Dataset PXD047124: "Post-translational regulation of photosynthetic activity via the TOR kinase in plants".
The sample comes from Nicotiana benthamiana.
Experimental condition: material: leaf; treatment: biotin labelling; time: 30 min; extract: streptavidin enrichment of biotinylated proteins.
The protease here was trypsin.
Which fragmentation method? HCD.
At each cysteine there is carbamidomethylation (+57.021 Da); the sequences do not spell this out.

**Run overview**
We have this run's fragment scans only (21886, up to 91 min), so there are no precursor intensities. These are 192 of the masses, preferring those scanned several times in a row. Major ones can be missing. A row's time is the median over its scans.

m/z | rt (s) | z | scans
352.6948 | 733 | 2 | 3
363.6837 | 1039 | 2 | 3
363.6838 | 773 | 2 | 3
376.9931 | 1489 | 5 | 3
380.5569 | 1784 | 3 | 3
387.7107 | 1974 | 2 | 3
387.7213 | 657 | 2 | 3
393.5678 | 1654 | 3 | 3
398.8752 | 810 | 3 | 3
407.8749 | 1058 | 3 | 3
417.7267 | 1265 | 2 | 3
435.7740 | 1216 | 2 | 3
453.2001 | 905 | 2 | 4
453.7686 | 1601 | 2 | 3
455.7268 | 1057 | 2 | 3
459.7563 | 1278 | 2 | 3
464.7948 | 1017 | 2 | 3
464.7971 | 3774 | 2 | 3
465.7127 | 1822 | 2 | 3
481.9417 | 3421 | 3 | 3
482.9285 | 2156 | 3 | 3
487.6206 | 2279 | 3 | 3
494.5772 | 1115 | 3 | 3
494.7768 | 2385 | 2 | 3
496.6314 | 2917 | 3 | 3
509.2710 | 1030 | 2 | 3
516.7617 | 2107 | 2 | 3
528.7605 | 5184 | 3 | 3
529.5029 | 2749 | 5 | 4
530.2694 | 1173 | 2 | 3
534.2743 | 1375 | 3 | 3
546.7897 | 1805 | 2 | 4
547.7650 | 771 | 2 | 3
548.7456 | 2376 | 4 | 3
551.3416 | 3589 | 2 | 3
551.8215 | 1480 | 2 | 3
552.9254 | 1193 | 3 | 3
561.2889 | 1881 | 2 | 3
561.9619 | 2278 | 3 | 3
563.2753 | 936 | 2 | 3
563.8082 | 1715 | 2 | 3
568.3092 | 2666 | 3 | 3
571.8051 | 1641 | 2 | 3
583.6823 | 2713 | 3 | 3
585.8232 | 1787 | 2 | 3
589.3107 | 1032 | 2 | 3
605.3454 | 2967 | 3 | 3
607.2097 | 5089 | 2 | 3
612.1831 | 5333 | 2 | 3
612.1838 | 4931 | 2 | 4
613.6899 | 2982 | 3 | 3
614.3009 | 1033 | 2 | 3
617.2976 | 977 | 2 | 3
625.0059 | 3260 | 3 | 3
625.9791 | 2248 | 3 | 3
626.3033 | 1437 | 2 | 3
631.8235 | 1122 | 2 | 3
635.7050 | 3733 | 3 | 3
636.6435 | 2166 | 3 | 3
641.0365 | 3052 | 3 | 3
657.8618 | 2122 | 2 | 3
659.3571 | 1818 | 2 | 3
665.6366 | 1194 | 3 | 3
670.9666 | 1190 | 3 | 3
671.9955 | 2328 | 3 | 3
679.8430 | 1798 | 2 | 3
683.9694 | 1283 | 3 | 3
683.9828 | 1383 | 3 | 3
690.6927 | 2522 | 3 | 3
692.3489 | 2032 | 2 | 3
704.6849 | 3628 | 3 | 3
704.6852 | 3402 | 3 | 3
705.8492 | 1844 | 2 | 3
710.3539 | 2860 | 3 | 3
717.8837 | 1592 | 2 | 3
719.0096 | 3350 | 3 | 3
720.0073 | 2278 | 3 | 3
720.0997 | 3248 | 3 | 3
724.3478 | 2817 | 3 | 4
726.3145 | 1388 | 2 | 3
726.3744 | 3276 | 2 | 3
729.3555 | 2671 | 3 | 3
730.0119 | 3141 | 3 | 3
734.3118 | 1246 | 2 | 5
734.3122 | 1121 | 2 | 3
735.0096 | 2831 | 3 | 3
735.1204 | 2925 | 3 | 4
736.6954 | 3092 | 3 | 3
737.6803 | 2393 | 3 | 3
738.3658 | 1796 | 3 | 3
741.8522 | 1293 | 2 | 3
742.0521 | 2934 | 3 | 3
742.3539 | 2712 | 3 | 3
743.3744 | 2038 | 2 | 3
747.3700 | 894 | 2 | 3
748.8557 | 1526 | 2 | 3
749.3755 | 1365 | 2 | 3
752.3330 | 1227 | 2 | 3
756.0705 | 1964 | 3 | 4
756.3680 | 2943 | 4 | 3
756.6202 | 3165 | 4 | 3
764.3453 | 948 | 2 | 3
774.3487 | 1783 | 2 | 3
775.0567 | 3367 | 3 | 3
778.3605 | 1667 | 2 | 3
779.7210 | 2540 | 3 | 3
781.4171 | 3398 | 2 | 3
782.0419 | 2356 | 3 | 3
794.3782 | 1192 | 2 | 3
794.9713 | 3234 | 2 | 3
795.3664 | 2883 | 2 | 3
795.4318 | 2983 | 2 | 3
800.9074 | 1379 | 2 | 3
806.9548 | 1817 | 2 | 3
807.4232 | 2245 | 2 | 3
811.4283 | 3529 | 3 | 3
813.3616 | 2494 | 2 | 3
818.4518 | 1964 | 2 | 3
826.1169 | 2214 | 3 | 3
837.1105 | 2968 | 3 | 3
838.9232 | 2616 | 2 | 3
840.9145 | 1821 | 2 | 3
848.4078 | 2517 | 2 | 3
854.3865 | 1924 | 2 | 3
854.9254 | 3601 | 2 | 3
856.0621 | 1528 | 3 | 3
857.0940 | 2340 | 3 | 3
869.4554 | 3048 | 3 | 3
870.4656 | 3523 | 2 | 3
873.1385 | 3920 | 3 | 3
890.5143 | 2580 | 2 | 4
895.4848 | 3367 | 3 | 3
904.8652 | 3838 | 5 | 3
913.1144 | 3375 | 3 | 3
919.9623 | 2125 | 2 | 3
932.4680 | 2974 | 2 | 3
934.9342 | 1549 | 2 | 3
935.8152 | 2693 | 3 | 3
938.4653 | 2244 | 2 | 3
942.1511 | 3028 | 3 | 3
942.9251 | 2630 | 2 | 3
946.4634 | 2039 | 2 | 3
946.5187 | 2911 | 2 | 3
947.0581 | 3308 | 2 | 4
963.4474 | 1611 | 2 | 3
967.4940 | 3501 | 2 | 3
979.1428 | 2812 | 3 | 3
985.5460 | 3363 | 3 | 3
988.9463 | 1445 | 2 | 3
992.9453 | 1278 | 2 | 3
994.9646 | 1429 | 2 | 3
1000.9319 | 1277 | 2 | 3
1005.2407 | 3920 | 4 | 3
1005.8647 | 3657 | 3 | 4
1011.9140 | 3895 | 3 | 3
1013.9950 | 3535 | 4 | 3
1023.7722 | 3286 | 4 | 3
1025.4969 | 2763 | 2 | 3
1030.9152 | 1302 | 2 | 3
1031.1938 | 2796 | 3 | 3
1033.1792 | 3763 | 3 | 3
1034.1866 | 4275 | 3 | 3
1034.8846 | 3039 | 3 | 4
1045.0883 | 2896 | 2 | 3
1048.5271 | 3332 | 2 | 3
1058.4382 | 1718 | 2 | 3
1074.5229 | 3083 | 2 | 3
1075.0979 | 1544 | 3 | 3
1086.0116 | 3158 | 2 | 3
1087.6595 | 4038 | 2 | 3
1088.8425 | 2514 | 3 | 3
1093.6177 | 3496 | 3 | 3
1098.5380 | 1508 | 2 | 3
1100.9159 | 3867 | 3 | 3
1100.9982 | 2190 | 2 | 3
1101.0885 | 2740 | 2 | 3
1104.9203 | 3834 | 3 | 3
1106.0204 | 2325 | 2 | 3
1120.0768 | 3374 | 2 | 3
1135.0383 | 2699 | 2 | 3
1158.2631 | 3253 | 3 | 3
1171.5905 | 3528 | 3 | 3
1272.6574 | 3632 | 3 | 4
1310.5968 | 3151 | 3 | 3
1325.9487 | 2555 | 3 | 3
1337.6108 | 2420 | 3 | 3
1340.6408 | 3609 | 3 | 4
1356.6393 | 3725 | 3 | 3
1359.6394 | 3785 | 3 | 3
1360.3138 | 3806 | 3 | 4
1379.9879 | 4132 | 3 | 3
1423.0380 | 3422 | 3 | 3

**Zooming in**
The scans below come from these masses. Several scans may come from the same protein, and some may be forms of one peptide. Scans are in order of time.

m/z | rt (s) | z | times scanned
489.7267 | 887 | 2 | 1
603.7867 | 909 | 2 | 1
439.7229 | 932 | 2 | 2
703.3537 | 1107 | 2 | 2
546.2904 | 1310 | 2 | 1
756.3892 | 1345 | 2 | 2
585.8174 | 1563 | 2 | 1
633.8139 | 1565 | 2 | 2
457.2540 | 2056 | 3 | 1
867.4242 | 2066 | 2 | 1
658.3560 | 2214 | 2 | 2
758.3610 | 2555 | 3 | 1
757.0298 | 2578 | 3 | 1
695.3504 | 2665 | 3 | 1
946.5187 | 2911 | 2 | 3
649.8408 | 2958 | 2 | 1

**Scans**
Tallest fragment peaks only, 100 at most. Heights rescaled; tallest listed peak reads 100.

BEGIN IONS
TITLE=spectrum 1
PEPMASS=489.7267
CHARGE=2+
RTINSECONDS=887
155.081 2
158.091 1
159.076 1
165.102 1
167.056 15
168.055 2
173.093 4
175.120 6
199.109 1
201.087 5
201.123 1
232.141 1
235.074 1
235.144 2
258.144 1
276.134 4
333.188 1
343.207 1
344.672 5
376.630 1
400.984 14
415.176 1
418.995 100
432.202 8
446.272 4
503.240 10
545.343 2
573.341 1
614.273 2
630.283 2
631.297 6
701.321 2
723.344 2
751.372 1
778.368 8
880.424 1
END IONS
Assignment: AEFQAPCR (near certain)
Assigned peaks: 158.09 y1-NH3; 173.09 a2; 175.12 y1; 201.09 b2; 415.18 y3-NH3; 432.20 y3; 503.24 y4; 614.27 y5-NH3; 631.30 y5; 778.37 y6

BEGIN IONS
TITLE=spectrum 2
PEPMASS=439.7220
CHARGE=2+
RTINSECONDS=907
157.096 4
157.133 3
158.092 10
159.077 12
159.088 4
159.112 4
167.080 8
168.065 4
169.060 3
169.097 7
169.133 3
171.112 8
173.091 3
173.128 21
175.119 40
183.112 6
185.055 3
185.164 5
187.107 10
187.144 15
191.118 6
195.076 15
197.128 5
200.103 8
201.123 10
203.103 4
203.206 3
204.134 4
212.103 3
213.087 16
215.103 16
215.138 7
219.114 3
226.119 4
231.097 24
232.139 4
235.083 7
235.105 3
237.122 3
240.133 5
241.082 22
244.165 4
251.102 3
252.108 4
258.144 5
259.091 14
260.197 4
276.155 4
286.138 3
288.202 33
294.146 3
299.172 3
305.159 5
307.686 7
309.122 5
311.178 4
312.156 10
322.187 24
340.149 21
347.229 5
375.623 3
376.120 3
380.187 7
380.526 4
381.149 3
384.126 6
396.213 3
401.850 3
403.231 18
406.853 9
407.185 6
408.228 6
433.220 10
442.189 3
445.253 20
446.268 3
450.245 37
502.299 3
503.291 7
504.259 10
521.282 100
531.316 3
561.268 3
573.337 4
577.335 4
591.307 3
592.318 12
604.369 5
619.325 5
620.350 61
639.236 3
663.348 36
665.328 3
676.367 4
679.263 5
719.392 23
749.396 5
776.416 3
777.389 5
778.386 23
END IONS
Assignment: EEVAQFR (near certain)
Assigned peaks: 158.09 y1-NH3; 175.12 y1; 231.10 a2; 241.08 b2-H2O; 259.09 b2; 299.17 internal VAQ; 305.16 y2-NH3; 322.19 y2; 340.15 b3-H2O; 433.22 y3-NH3; 450.25 y3; 504.26 y4-NH3; 521.28 y4; 620.35 y5; 749.40 y6

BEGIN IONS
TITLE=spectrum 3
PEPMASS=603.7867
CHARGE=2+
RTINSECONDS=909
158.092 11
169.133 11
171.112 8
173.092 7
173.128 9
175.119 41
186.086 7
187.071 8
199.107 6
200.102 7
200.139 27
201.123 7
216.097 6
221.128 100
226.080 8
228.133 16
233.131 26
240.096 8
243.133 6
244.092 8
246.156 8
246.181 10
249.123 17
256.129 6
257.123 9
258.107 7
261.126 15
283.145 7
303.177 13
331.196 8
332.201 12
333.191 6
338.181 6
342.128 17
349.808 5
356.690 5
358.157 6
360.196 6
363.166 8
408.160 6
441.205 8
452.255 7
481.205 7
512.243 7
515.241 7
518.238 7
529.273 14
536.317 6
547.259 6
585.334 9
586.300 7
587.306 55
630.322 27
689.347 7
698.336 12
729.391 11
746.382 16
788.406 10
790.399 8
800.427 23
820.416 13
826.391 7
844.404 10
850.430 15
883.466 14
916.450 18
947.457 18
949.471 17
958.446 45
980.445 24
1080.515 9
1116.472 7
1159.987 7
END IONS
Assignment: TFNEQPDEVK (toss-up)
Assigned peaks: 221.13 a2; 246.18 y2; 249.12 b2; 342.13 internal PDE; 363.17 b3; 587.31 y5; 698.34 y6-NH3; 826.39 y7-H2O; 844.40 y7; 958.45 y8

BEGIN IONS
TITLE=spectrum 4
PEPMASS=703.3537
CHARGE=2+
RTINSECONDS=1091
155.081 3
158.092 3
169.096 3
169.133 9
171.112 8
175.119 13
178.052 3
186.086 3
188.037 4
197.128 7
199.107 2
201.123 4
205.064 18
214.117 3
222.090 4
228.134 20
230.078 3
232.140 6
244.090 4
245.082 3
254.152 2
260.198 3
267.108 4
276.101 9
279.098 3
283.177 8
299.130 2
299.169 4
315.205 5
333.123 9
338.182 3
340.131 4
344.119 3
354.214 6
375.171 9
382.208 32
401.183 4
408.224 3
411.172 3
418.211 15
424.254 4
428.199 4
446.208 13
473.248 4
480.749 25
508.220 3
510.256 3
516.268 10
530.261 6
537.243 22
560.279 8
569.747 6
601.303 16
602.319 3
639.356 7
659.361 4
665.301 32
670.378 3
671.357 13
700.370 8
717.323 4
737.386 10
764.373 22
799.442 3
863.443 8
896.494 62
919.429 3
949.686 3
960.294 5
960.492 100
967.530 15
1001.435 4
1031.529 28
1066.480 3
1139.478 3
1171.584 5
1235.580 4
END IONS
Assignment: GIGM[Oxidation]APVVQGGM[Oxidation]TR (very likely)
Assigned peaks: 158.09 y1-NH3; 169.10 internal AP; 169.13 internal PV-CO; 171.11 b2; 175.12 y1; 186.09 internal QG; 197.13 internal PV; 205.06 internal GM[Oxidation]; 228.13 b3; 276.10 internal GM[Oxidation]A; 375.17 b4; 382.21 b5-CH4SO; 418.21 a5; 424.25 internal PVVQ; 428.20 b5-H2O; 446.21 b5; 473.25 y5-CH4SO; 480.75 y9 2+; 516.27 y10 2+; 537.24 y5; 601.30 y6-CH4SO; 665.30 y6; 700.37 y7-CH4SO; 764.37 y7; 799.44 y8-CH4SO; 863.44 y8; 896.49 y9-CH4SO; 960.49 y9; 967.53 y10-CH4SO; 1031.53 y10; 1171.58 y12-CH4SO; 1235.58 y12

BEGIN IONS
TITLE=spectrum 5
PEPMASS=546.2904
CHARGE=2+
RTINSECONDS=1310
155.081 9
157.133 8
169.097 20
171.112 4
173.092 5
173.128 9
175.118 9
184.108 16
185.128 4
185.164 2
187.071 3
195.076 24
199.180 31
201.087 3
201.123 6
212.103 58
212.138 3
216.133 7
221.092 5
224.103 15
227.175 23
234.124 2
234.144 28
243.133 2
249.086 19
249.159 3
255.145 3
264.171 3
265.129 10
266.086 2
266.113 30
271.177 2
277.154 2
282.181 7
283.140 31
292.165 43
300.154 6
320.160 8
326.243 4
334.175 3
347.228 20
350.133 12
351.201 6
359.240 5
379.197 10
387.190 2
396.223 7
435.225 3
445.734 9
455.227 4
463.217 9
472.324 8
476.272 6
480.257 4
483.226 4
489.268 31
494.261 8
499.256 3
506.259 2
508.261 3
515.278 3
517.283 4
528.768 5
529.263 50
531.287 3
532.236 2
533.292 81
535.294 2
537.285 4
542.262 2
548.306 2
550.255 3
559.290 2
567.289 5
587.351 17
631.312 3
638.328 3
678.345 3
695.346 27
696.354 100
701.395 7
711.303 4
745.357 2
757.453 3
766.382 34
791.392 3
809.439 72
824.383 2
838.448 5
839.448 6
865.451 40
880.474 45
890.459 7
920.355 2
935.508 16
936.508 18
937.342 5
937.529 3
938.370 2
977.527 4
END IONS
Assignment: NPALYGELSK (near certain)
Assigned peaks: 157.13 internal AL-CO; 169.10 internal PA; 173.13 internal LS-CO; 184.11 a2; 185.13 internal AL; 187.07 internal GE; 195.08 b2-NH3; 201.12 internal LS; 212.10 b2; 216.13 y2-H2O; 221.09 internal YG; 234.14 y2; 243.13 internal EL; 249.16 internal LY-CO; 255.15 a3; 265.13 b3-H2O; 266.11 b3-NH3; 277.15 internal LY; 282.18 internal PAL; 283.14 b3; 300.15 internal GEL; 334.18 internal LYG; 347.23 y3; 350.13 internal YGE; 379.20 b4-NH3; 387.19 internal GELS; 396.22 b4; 463.22 internal LYGE; 476.27 y4; 480.26 y9-H2O 2+; 489.27 y9 2+; 515.28 y5-H2O; 533.29 y5; 537.29 precursor-H2O 2+; 542.26 b5-NH3; 559.29 b5; 631.31 internal PALYGE; 678.35 y6-H2O; 696.35 y6; 745.36 b7; 809.44 y7; 880.47 y8; 977.53 y9
Probable co-eluting peptide: LIVAGASAYAR (2+), giving 175.12 y1; 227.18 b2; 326.24 b3; 567.29 y5; 638.33 y6; 695.35 y7; 766.38 y8; 865.45 y9

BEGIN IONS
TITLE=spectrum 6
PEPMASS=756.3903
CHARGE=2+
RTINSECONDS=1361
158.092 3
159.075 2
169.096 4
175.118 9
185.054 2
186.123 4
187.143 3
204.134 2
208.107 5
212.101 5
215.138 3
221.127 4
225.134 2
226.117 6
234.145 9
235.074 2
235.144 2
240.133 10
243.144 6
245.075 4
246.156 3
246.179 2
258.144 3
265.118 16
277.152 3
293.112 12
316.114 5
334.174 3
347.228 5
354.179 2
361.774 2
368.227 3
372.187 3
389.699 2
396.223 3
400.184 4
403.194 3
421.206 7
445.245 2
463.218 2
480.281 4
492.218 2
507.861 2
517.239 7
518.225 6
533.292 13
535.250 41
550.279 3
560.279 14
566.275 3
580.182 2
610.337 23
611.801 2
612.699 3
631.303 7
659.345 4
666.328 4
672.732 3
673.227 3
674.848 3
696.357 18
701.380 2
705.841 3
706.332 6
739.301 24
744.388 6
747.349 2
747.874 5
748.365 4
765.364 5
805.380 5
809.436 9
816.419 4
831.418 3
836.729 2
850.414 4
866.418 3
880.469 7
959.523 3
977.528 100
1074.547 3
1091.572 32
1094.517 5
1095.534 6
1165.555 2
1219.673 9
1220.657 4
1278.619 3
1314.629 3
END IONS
Against scan 5, the neutral mass is about 420.20 Da heavier. Shared peaks include that scan's y2, y3, y5, y6, y7, y8 and y9. Moved by the same mass: that scan's b4 to 816.42 (b7 here), b7 to 1165.56 (b10 here).
Assignment: YEKNPALYGELSK (near certain)
Assigned peaks: 169.10 internal PA; 212.10 internal NP; 234.15 y2; 240.13 internal EK-H2O; 243.14 internal KN; 258.14 internal EK; 265.12 a2; 277.15 internal LY; 293.11 b2; 334.17 internal LYG; 347.23 y3; 354.18 internal EKN-H2O; 372.19 internal EKN; 396.22 y7-H2O 2+; 403.19 b3-H2O; 421.21 b3; 445.25 internal PALY; 463.22 internal LYGE; 517.24 b4-H2O; 518.23 b4-NH3; 533.29 y5; 535.25 b4; 610.34 y11 2+; 631.30 b11-NH3 2+; 674.85 y12 2+; 696.36 y6; 747.87 precursor-NH3 2+; 809.44 y7; 816.42 b7; 880.47 y8; 959.52 y9-H2O; 977.53 y9; 1074.55 y10-NH3; 1091.57 y10; 1165.56 b10; 1219.67 y11; 1278.62 b11

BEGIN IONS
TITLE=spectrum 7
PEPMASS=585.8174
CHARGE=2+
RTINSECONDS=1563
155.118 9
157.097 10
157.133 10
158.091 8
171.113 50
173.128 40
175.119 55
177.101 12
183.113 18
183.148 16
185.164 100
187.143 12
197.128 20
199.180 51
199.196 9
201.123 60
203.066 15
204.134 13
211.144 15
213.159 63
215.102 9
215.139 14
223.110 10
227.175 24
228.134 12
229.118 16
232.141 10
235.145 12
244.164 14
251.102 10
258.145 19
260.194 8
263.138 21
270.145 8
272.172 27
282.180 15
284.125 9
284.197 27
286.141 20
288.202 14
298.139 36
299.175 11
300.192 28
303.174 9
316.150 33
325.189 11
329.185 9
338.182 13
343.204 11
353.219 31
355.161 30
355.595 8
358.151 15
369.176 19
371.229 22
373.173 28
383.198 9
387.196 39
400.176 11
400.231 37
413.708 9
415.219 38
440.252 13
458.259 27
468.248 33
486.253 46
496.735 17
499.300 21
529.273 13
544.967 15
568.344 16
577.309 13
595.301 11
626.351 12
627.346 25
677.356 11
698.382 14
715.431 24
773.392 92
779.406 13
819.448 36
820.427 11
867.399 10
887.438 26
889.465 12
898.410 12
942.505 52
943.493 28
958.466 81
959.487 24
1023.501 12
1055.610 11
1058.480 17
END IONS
Assignment: VLANPFQEPR (near certain)
Assigned peaks: 158.09 y1-NH3; 175.12 y1; 185.16 a2; 213.16 b2; 272.17 y2; 284.20 b3; 355.16 internal QEP; 387.20 y6 2+; 529.27 y4; 577.31 precursor-NH3 2+; 773.39 y6; 887.44 y7; 958.47 y8

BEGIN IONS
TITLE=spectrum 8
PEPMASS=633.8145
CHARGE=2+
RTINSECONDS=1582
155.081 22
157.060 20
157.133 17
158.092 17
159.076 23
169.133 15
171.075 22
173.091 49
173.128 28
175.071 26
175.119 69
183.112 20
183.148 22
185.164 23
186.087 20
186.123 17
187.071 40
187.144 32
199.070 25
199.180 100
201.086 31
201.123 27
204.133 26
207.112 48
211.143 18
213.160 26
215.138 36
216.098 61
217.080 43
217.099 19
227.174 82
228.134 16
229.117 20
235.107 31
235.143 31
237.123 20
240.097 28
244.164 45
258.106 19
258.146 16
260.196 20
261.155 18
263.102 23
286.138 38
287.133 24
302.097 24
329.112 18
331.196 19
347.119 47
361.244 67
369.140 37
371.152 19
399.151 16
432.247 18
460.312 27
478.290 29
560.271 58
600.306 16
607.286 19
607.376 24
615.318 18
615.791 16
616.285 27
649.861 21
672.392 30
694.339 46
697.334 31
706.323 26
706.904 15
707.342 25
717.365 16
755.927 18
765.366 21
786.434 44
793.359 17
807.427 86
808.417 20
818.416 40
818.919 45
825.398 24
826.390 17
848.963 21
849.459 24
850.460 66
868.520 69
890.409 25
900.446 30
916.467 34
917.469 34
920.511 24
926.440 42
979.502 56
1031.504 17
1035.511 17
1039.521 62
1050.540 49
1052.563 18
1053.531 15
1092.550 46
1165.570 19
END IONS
Assignment: SSGDILFDTSPK (very likely)
Assigned peaks: 157.06 b2-H2O; 175.07 b2; 244.16 y2; 329.11 b4-H2O; 331.20 y3; 347.12 b4; 432.25 y4; 694.34 y6; 807.43 y7; 920.51 y8; 1092.55 y10

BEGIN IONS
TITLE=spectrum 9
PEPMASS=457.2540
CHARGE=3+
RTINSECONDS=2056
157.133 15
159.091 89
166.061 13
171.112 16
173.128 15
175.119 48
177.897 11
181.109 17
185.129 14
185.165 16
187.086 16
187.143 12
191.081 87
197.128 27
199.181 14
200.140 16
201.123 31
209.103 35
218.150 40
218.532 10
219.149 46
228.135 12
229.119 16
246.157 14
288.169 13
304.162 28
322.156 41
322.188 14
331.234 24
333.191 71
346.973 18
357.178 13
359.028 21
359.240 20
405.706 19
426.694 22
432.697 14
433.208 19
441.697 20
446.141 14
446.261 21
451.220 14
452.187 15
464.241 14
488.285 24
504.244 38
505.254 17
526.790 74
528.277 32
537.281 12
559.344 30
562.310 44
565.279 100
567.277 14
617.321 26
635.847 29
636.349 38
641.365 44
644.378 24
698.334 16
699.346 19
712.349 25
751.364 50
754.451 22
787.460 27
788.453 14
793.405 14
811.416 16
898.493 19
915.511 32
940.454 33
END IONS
Assignment: VFAHQDILDLAK (near certain)
Assigned peaks: 200.14 y2-H2O; 201.12 y2-NH3; 218.15 y2; 219.15 a2; 331.23 y3; 357.18 internal QDI; 446.26 y4; 452.19 internal AHQD; 526.79 y9 2+; 559.34 y5; 562.31 y10 2+; 635.85 y11 2+; 636.35 y11 2+ 13C; 698.33 b6; 787.46 y7; 793.41 b7-H2O; 811.42 b7; 898.49 y8-NH3; 915.51 y8

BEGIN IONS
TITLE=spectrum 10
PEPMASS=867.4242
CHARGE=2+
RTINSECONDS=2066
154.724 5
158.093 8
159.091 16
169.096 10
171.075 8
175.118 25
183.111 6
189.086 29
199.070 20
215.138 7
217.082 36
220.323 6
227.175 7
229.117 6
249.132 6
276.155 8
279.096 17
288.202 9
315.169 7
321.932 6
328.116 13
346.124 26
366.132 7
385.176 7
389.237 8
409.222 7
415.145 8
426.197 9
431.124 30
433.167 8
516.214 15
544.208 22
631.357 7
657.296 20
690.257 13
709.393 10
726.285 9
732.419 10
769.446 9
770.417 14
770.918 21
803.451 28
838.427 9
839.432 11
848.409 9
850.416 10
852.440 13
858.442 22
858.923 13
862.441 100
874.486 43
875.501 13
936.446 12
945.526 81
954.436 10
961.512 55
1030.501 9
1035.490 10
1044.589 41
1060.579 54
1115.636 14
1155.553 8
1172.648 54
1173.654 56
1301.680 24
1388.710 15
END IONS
Assignment: SEESEGAVAAATELIEK (near certain)
Assigned peaks: 189.09 a2; 199.07 b2-H2O; 217.08 b2; 276.16 y2; 328.12 b3-H2O; 346.12 b3; 389.24 y3; 415.15 b4-H2O; 631.36 y5; 690.26 b7; 732.42 y6; 803.45 y7; 858.92 precursor-NH3 2+; 874.49 y8; 945.53 y9; 1044.59 y10; 1115.64 y11; 1172.65 y12; 1173.65 y12 13C; 1301.68 y13; 1388.71 y14

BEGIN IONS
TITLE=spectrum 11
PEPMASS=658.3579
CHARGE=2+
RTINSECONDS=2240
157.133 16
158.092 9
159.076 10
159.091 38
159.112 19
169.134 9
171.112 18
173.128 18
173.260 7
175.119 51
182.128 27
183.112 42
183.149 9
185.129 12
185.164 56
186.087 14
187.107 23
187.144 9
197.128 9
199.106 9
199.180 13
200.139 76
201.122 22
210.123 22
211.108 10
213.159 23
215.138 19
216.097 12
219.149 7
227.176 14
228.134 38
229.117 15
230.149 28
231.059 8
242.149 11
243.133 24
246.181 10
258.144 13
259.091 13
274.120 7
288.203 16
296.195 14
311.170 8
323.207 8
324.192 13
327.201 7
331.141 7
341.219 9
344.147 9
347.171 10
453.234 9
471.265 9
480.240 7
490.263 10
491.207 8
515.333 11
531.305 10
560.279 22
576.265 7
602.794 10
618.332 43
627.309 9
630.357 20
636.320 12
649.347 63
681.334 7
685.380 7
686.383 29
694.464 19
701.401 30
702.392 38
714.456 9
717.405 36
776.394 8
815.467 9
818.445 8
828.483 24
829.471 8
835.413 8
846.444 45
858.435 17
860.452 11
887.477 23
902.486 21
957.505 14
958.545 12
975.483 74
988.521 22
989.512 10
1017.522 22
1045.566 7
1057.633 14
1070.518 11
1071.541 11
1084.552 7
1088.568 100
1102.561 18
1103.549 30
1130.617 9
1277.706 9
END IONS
Assignment: QVIEEVSGWLR (very likely)
Assigned peaks: 158.09 y1-NH3; 159.09 imm(W); 175.12 y1; 200.14 a2; 210.12 b2-H2O; 211.11 b2-NH3; 228.13 b2; 288.20 y2; 323.21 b3-H2O; 324.19 b3-NH3; 331.14 internal SGW; 341.22 b3; 453.23 b4-NH3; 531.31 y4; 618.33 y5; 649.35 precursor-H2O 2+; 681.33 b6-NH3; 717.41 y6; 846.44 y7; 975.48 y8; 1071.54 y9-NH3; 1088.57 y9

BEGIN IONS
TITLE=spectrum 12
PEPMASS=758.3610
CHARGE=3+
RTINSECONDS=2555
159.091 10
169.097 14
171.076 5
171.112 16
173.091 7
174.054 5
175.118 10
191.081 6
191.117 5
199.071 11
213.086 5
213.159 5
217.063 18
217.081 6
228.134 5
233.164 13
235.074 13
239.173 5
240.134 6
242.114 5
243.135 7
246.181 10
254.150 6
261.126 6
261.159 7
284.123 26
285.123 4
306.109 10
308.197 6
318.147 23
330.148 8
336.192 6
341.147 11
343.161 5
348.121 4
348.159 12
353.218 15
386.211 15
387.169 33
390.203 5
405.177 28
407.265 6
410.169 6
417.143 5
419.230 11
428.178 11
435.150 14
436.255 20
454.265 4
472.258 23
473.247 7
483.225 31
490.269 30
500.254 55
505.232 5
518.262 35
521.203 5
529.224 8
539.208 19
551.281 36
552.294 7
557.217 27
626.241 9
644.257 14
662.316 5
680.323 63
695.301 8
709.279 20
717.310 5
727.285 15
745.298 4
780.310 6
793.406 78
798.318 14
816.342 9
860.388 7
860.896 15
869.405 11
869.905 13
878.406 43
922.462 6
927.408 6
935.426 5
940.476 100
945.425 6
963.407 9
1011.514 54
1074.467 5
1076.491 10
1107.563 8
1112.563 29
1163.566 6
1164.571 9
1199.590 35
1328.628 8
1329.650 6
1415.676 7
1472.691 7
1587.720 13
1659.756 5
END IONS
Assignment: GLM[Oxidation]SLPADGSESTAFIEDW[Trp->Kynurenin]VK (very likely)
Assigned peaks: 159.09 imm(W); 169.10 internal PA; 171.11 b2; 173.09 internal TA; 199.07 internal SE-H2O; 217.06 internal M[Oxidation]S-H2O; 217.08 internal SE; 233.16 internal FI-CO; 235.07 internal M[Oxidation]S; 243.14 internal IE; 246.18 y2; 254.15 b3-CH4SO; 261.13 internal LM[Oxidation]; 261.16 internal FI; 284.12 internal PAD; 306.11 internal DW[Trp->Kynurenin]; 318.15 b3; 330.15 internal LM[Oxidation]S-H2O; 341.15 internal PADG; 348.16 internal LM[Oxidation]S; 387.17 b4-H2O; 390.20 internal FIE; 405.18 b4; 417.14 internal EDW[Trp->Kynurenin]-H2O; 419.23 y3-NH3; 428.18 internal PADGS; 435.15 internal EDW[Trp->Kynurenin]; 436.26 y3; 454.27 b5-CH4SO; 490.27 a5; 500.25 b5-H2O; 505.23 internal FIED; 518.26 b5; 551.28 y4; 557.22 internal PADGSE; 662.32 y5-H2O; 680.32 y5; 793.41 y6; 869.41 y16-H2O 2+; 869.91 y16-H2O 2+ 13C; 878.41 y16 2+; 922.46 y7-H2O; 940.48 y7; 945.43 b10; 1011.51 y8; 1074.47 b11; 1112.56 y9; 1199.59 y10; 1328.63 y11; 1415.68 y12; 1472.69 y13; 1587.72 y14

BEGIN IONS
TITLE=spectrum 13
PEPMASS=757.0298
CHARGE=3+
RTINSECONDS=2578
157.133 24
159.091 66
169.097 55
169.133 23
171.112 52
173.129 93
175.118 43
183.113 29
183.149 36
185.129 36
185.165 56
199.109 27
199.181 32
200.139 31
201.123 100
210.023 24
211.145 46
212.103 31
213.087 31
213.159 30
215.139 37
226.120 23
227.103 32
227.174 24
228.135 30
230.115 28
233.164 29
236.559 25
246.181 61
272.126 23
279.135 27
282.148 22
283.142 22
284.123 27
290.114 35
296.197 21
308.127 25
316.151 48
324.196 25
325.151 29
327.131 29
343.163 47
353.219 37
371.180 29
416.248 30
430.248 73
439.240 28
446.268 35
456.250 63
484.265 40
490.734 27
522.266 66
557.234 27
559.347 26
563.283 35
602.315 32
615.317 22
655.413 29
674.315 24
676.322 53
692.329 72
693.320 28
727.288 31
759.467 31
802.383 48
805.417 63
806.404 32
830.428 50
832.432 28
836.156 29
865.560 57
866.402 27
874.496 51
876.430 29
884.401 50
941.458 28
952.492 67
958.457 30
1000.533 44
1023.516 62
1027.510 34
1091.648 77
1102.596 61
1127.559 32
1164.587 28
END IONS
Assignment: GLMSLPADGSESTAFIEDW[Oxidation]VK (toss-up)
Assigned peaks: 159.09 imm(W); 171.11 b2; 246.18 y2; 282.15 y4 2+; 371.18 b4-H2O; 430.25 y3-H2O; 484.27 b5-H2O; 563.28 y4; 674.32 y5-H2O; 692.33 y5; 805.42 y6; 884.40 y16 2+; 952.49 y7; 1023.52 y8

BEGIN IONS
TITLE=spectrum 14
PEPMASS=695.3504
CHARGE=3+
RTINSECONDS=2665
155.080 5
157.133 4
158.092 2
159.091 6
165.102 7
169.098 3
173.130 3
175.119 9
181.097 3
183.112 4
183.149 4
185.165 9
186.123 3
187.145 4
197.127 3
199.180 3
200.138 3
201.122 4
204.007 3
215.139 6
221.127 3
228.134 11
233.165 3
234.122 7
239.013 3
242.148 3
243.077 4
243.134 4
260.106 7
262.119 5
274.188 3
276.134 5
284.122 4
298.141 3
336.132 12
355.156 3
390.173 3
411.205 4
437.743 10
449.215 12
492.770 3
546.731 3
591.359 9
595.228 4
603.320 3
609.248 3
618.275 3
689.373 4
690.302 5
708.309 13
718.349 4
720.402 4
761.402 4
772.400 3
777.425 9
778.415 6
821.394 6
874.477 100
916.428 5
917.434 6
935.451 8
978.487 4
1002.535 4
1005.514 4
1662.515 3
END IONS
Assignment: VCPS[Formyl]HVLNFQPGEAFVVR (likely); alternatively [Formyl]-VCPSHVLNFQPGEAFVVR (long shot)
The peaks do not settle the modification site.
Assigned peaks under the best match: 155.08 internal PG; 158.09 y1-NH3; 175.12 y1; 200.14 internal LN-CO; 228.13 internal LN; 234.12 internal NF-CO; 260.11 b2; 262.12 internal NF; 274.19 y2; 276.13 internal FQ; 284.12 internal PGE; 390.17 internal NFQ; 411.21 b7 2+; 437.74 y8 2+; 449.22 internal PS[Formyl]HV; 492.77 y9-H2O 2+; 591.36 y5; 609.25 b5; 690.30 b6-H2O; 708.31 b6; 720.40 y6; 777.43 y7; 821.39 b7; 874.48 y8; 917.43 b8-H2O; 935.45 b8; 1002.54 y9

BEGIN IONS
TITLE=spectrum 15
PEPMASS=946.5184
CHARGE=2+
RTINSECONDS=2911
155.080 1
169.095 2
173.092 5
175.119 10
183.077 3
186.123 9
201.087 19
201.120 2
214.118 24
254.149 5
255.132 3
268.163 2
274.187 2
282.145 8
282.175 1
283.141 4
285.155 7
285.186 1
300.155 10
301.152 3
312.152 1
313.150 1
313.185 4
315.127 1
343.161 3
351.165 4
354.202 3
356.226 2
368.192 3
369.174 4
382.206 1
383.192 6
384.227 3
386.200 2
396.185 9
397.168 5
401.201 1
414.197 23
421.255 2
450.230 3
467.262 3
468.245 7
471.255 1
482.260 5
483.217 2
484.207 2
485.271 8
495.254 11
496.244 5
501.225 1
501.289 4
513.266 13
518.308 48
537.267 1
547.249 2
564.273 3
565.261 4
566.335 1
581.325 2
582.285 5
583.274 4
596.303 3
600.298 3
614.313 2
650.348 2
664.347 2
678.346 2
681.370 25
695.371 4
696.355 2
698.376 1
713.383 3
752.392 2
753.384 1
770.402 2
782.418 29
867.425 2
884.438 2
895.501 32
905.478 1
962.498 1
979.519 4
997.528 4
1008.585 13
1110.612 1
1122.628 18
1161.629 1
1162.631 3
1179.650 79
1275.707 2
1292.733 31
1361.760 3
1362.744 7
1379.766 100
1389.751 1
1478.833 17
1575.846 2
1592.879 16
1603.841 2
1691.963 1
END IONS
Assignment: EAVNVSLGNLLTYPFVR (near certain)
Assigned peaks: 173.09 a2; 175.12 y1; 183.08 b2-H2O; 186.12 internal VN-CO; 201.09 b2; 214.12 internal VN; 274.19 y2; 282.15 b3-H2O; 283.14 internal NVS-H2O; 285.16 internal AVN; 300.16 b3; 301.15 internal NVS; 313.19 internal VNV; 386.20 a4; 396.19 b4-H2O; 397.17 b4-NH3; 414.20 b4; 421.26 y3; 485.27 a5; 495.25 b5-H2O; 496.24 b5-NH3; 513.27 b5; 518.31 y4; 581.33 y10-H2O 2+; 582.29 b6-H2O; 583.27 b6-NH3; 600.30 b6; 664.35 y5-NH3; 681.37 y5; 695.37 b7-H2O; 696.36 b7-NH3; 713.38 b7; 752.39 b8-H2O; 770.40 b8; 782.42 y6; 867.43 b9-NH3; 884.44 b9; 895.50 y7; 979.52 b10-H2O; 997.53 b10; 1008.59 y8; 1110.61 b11; 1122.63 y9; 1161.63 y10-H2O; 1162.63 y10-NH3; 1179.65 y10; 1275.71 y11-NH3; 1292.73 y11; 1361.76 y12-H2O; 1362.74 y12-NH3; 1379.77 y12; 1478.83 y13; 1575.85 y14-NH3; 1592.88 y14

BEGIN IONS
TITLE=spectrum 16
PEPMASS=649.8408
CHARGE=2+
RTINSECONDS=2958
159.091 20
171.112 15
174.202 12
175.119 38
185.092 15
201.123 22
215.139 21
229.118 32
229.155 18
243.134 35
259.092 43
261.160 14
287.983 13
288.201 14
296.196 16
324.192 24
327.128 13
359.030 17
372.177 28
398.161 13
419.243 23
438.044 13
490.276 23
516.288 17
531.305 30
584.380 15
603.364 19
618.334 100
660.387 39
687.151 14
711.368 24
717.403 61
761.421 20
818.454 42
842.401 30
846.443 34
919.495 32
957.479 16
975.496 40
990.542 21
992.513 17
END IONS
Compared with scan 11, this peptide measures about 17.03 Da lighter. Recurring here: that scan's y1, y2, y4, y5, y6, y7 and y8. Shifted by that mass: scan 11's b3 to 324.19.
Assignment: [Gln->pyro-Glu]-QVIEEVSGWLR (near certain)
Assigned peaks: 159.09 imm(W); 175.12 y1; 288.20 y2; 296.20 a3; 324.19 b3; 372.18 internal IEE; 531.31 y4; 618.33 y5; 717.40 y6; 846.44 y7; 957.48 y8-H2O; 975.50 y8

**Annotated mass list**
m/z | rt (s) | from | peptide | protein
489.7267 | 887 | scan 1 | AEFQAPCR | Transmembrane 9 superfamily member (A0A1U7W8T8)
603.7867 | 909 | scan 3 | TFNEQPDEVK (uncertain) | 1-aminocyclopropane-1-carboxylate oxidase homolog 11 isoform X1 (A0A1S3YB45), if the peptide is right
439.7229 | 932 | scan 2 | EEVAQFR | Transmembrane 9 superfamily member (A0A1U7W8T8)
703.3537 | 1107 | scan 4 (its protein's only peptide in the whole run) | GIGM[Oxidation]APVVQGGM[Oxidation]TR | Protein PLANT CADMIUM RESISTANCE 2 (A0A1S4BT66) (rests on one peptide)
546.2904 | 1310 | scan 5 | NPALYGELSK | Carbonic anhydrase, chloroplastic (P27141)
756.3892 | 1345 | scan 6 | YEKNPALYGELSK | Carbonic anhydrase, chloroplastic (P27141)
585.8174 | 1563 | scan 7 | VLANPFQEPR | 1-aminocyclopropane-1-carboxylate oxidase homolog 11 isoform X1 (A0A1S3YB45)
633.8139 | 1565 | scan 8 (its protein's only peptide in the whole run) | SSGDILFDTSPK | alpha-glucosidase (A0A1S3XBY8) (rests on one peptide)
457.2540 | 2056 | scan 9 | VFAHQDILDLAK | ornithine carbamoyltransferase (A0A1U7Y202)
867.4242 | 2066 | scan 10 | SEESEGAVAAATELIEK | a variant or close relative of NbRanBP1-1b
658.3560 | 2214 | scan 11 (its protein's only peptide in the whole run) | QVIEEVSGWLR | Probable carboxylesterase 15 (A0A1U7YGP6) (rests on one peptide)
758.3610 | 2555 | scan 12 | GLM[Oxidation]SLPADGSESTAFIEDW[Trp->Kynurenin]VK | Carbonic anhydrase, chloroplastic (P27141)
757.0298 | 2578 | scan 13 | GLMSLPADGSESTAFIEDW[Oxidation]VK (only a guess) | Carbonic anhydrase, chloroplastic (P27141), if the peptide is right
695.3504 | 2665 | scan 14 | VCPS[Formyl]HVLNFQPGEAFVVR (site uncertain) | Carbonic anhydrase, chloroplastic (P27141)
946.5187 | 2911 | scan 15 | EAVNVSLGNLLTYPFVR | Carbonic anhydrase, chloroplastic (P27141)
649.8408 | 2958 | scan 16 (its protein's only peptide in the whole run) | [Gln->pyro-Glu]-QVIEEVSGWLR | Probable carboxylesterase 15 (A0A1U7YGP6) (rests on one peptide)

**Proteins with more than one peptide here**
- Scans 1 and 2: 2 peptides of Transmembrane 9 superfamily member (LOC104224997, A0A1U7W8T8, Nicotiana sylvestris). These scans cover residues 110-116 and 426-433 of its 593 residues.
- Scans 5, 6, 12, 14 and 15: 5 peptides of Carbonic anhydrase, chloroplastic (P27141, Nicotiana tabacum). These scans cover residues 129-141, 157-174, 220-240 and 268-284 of its 321 residues. Scan 13 may belong here too.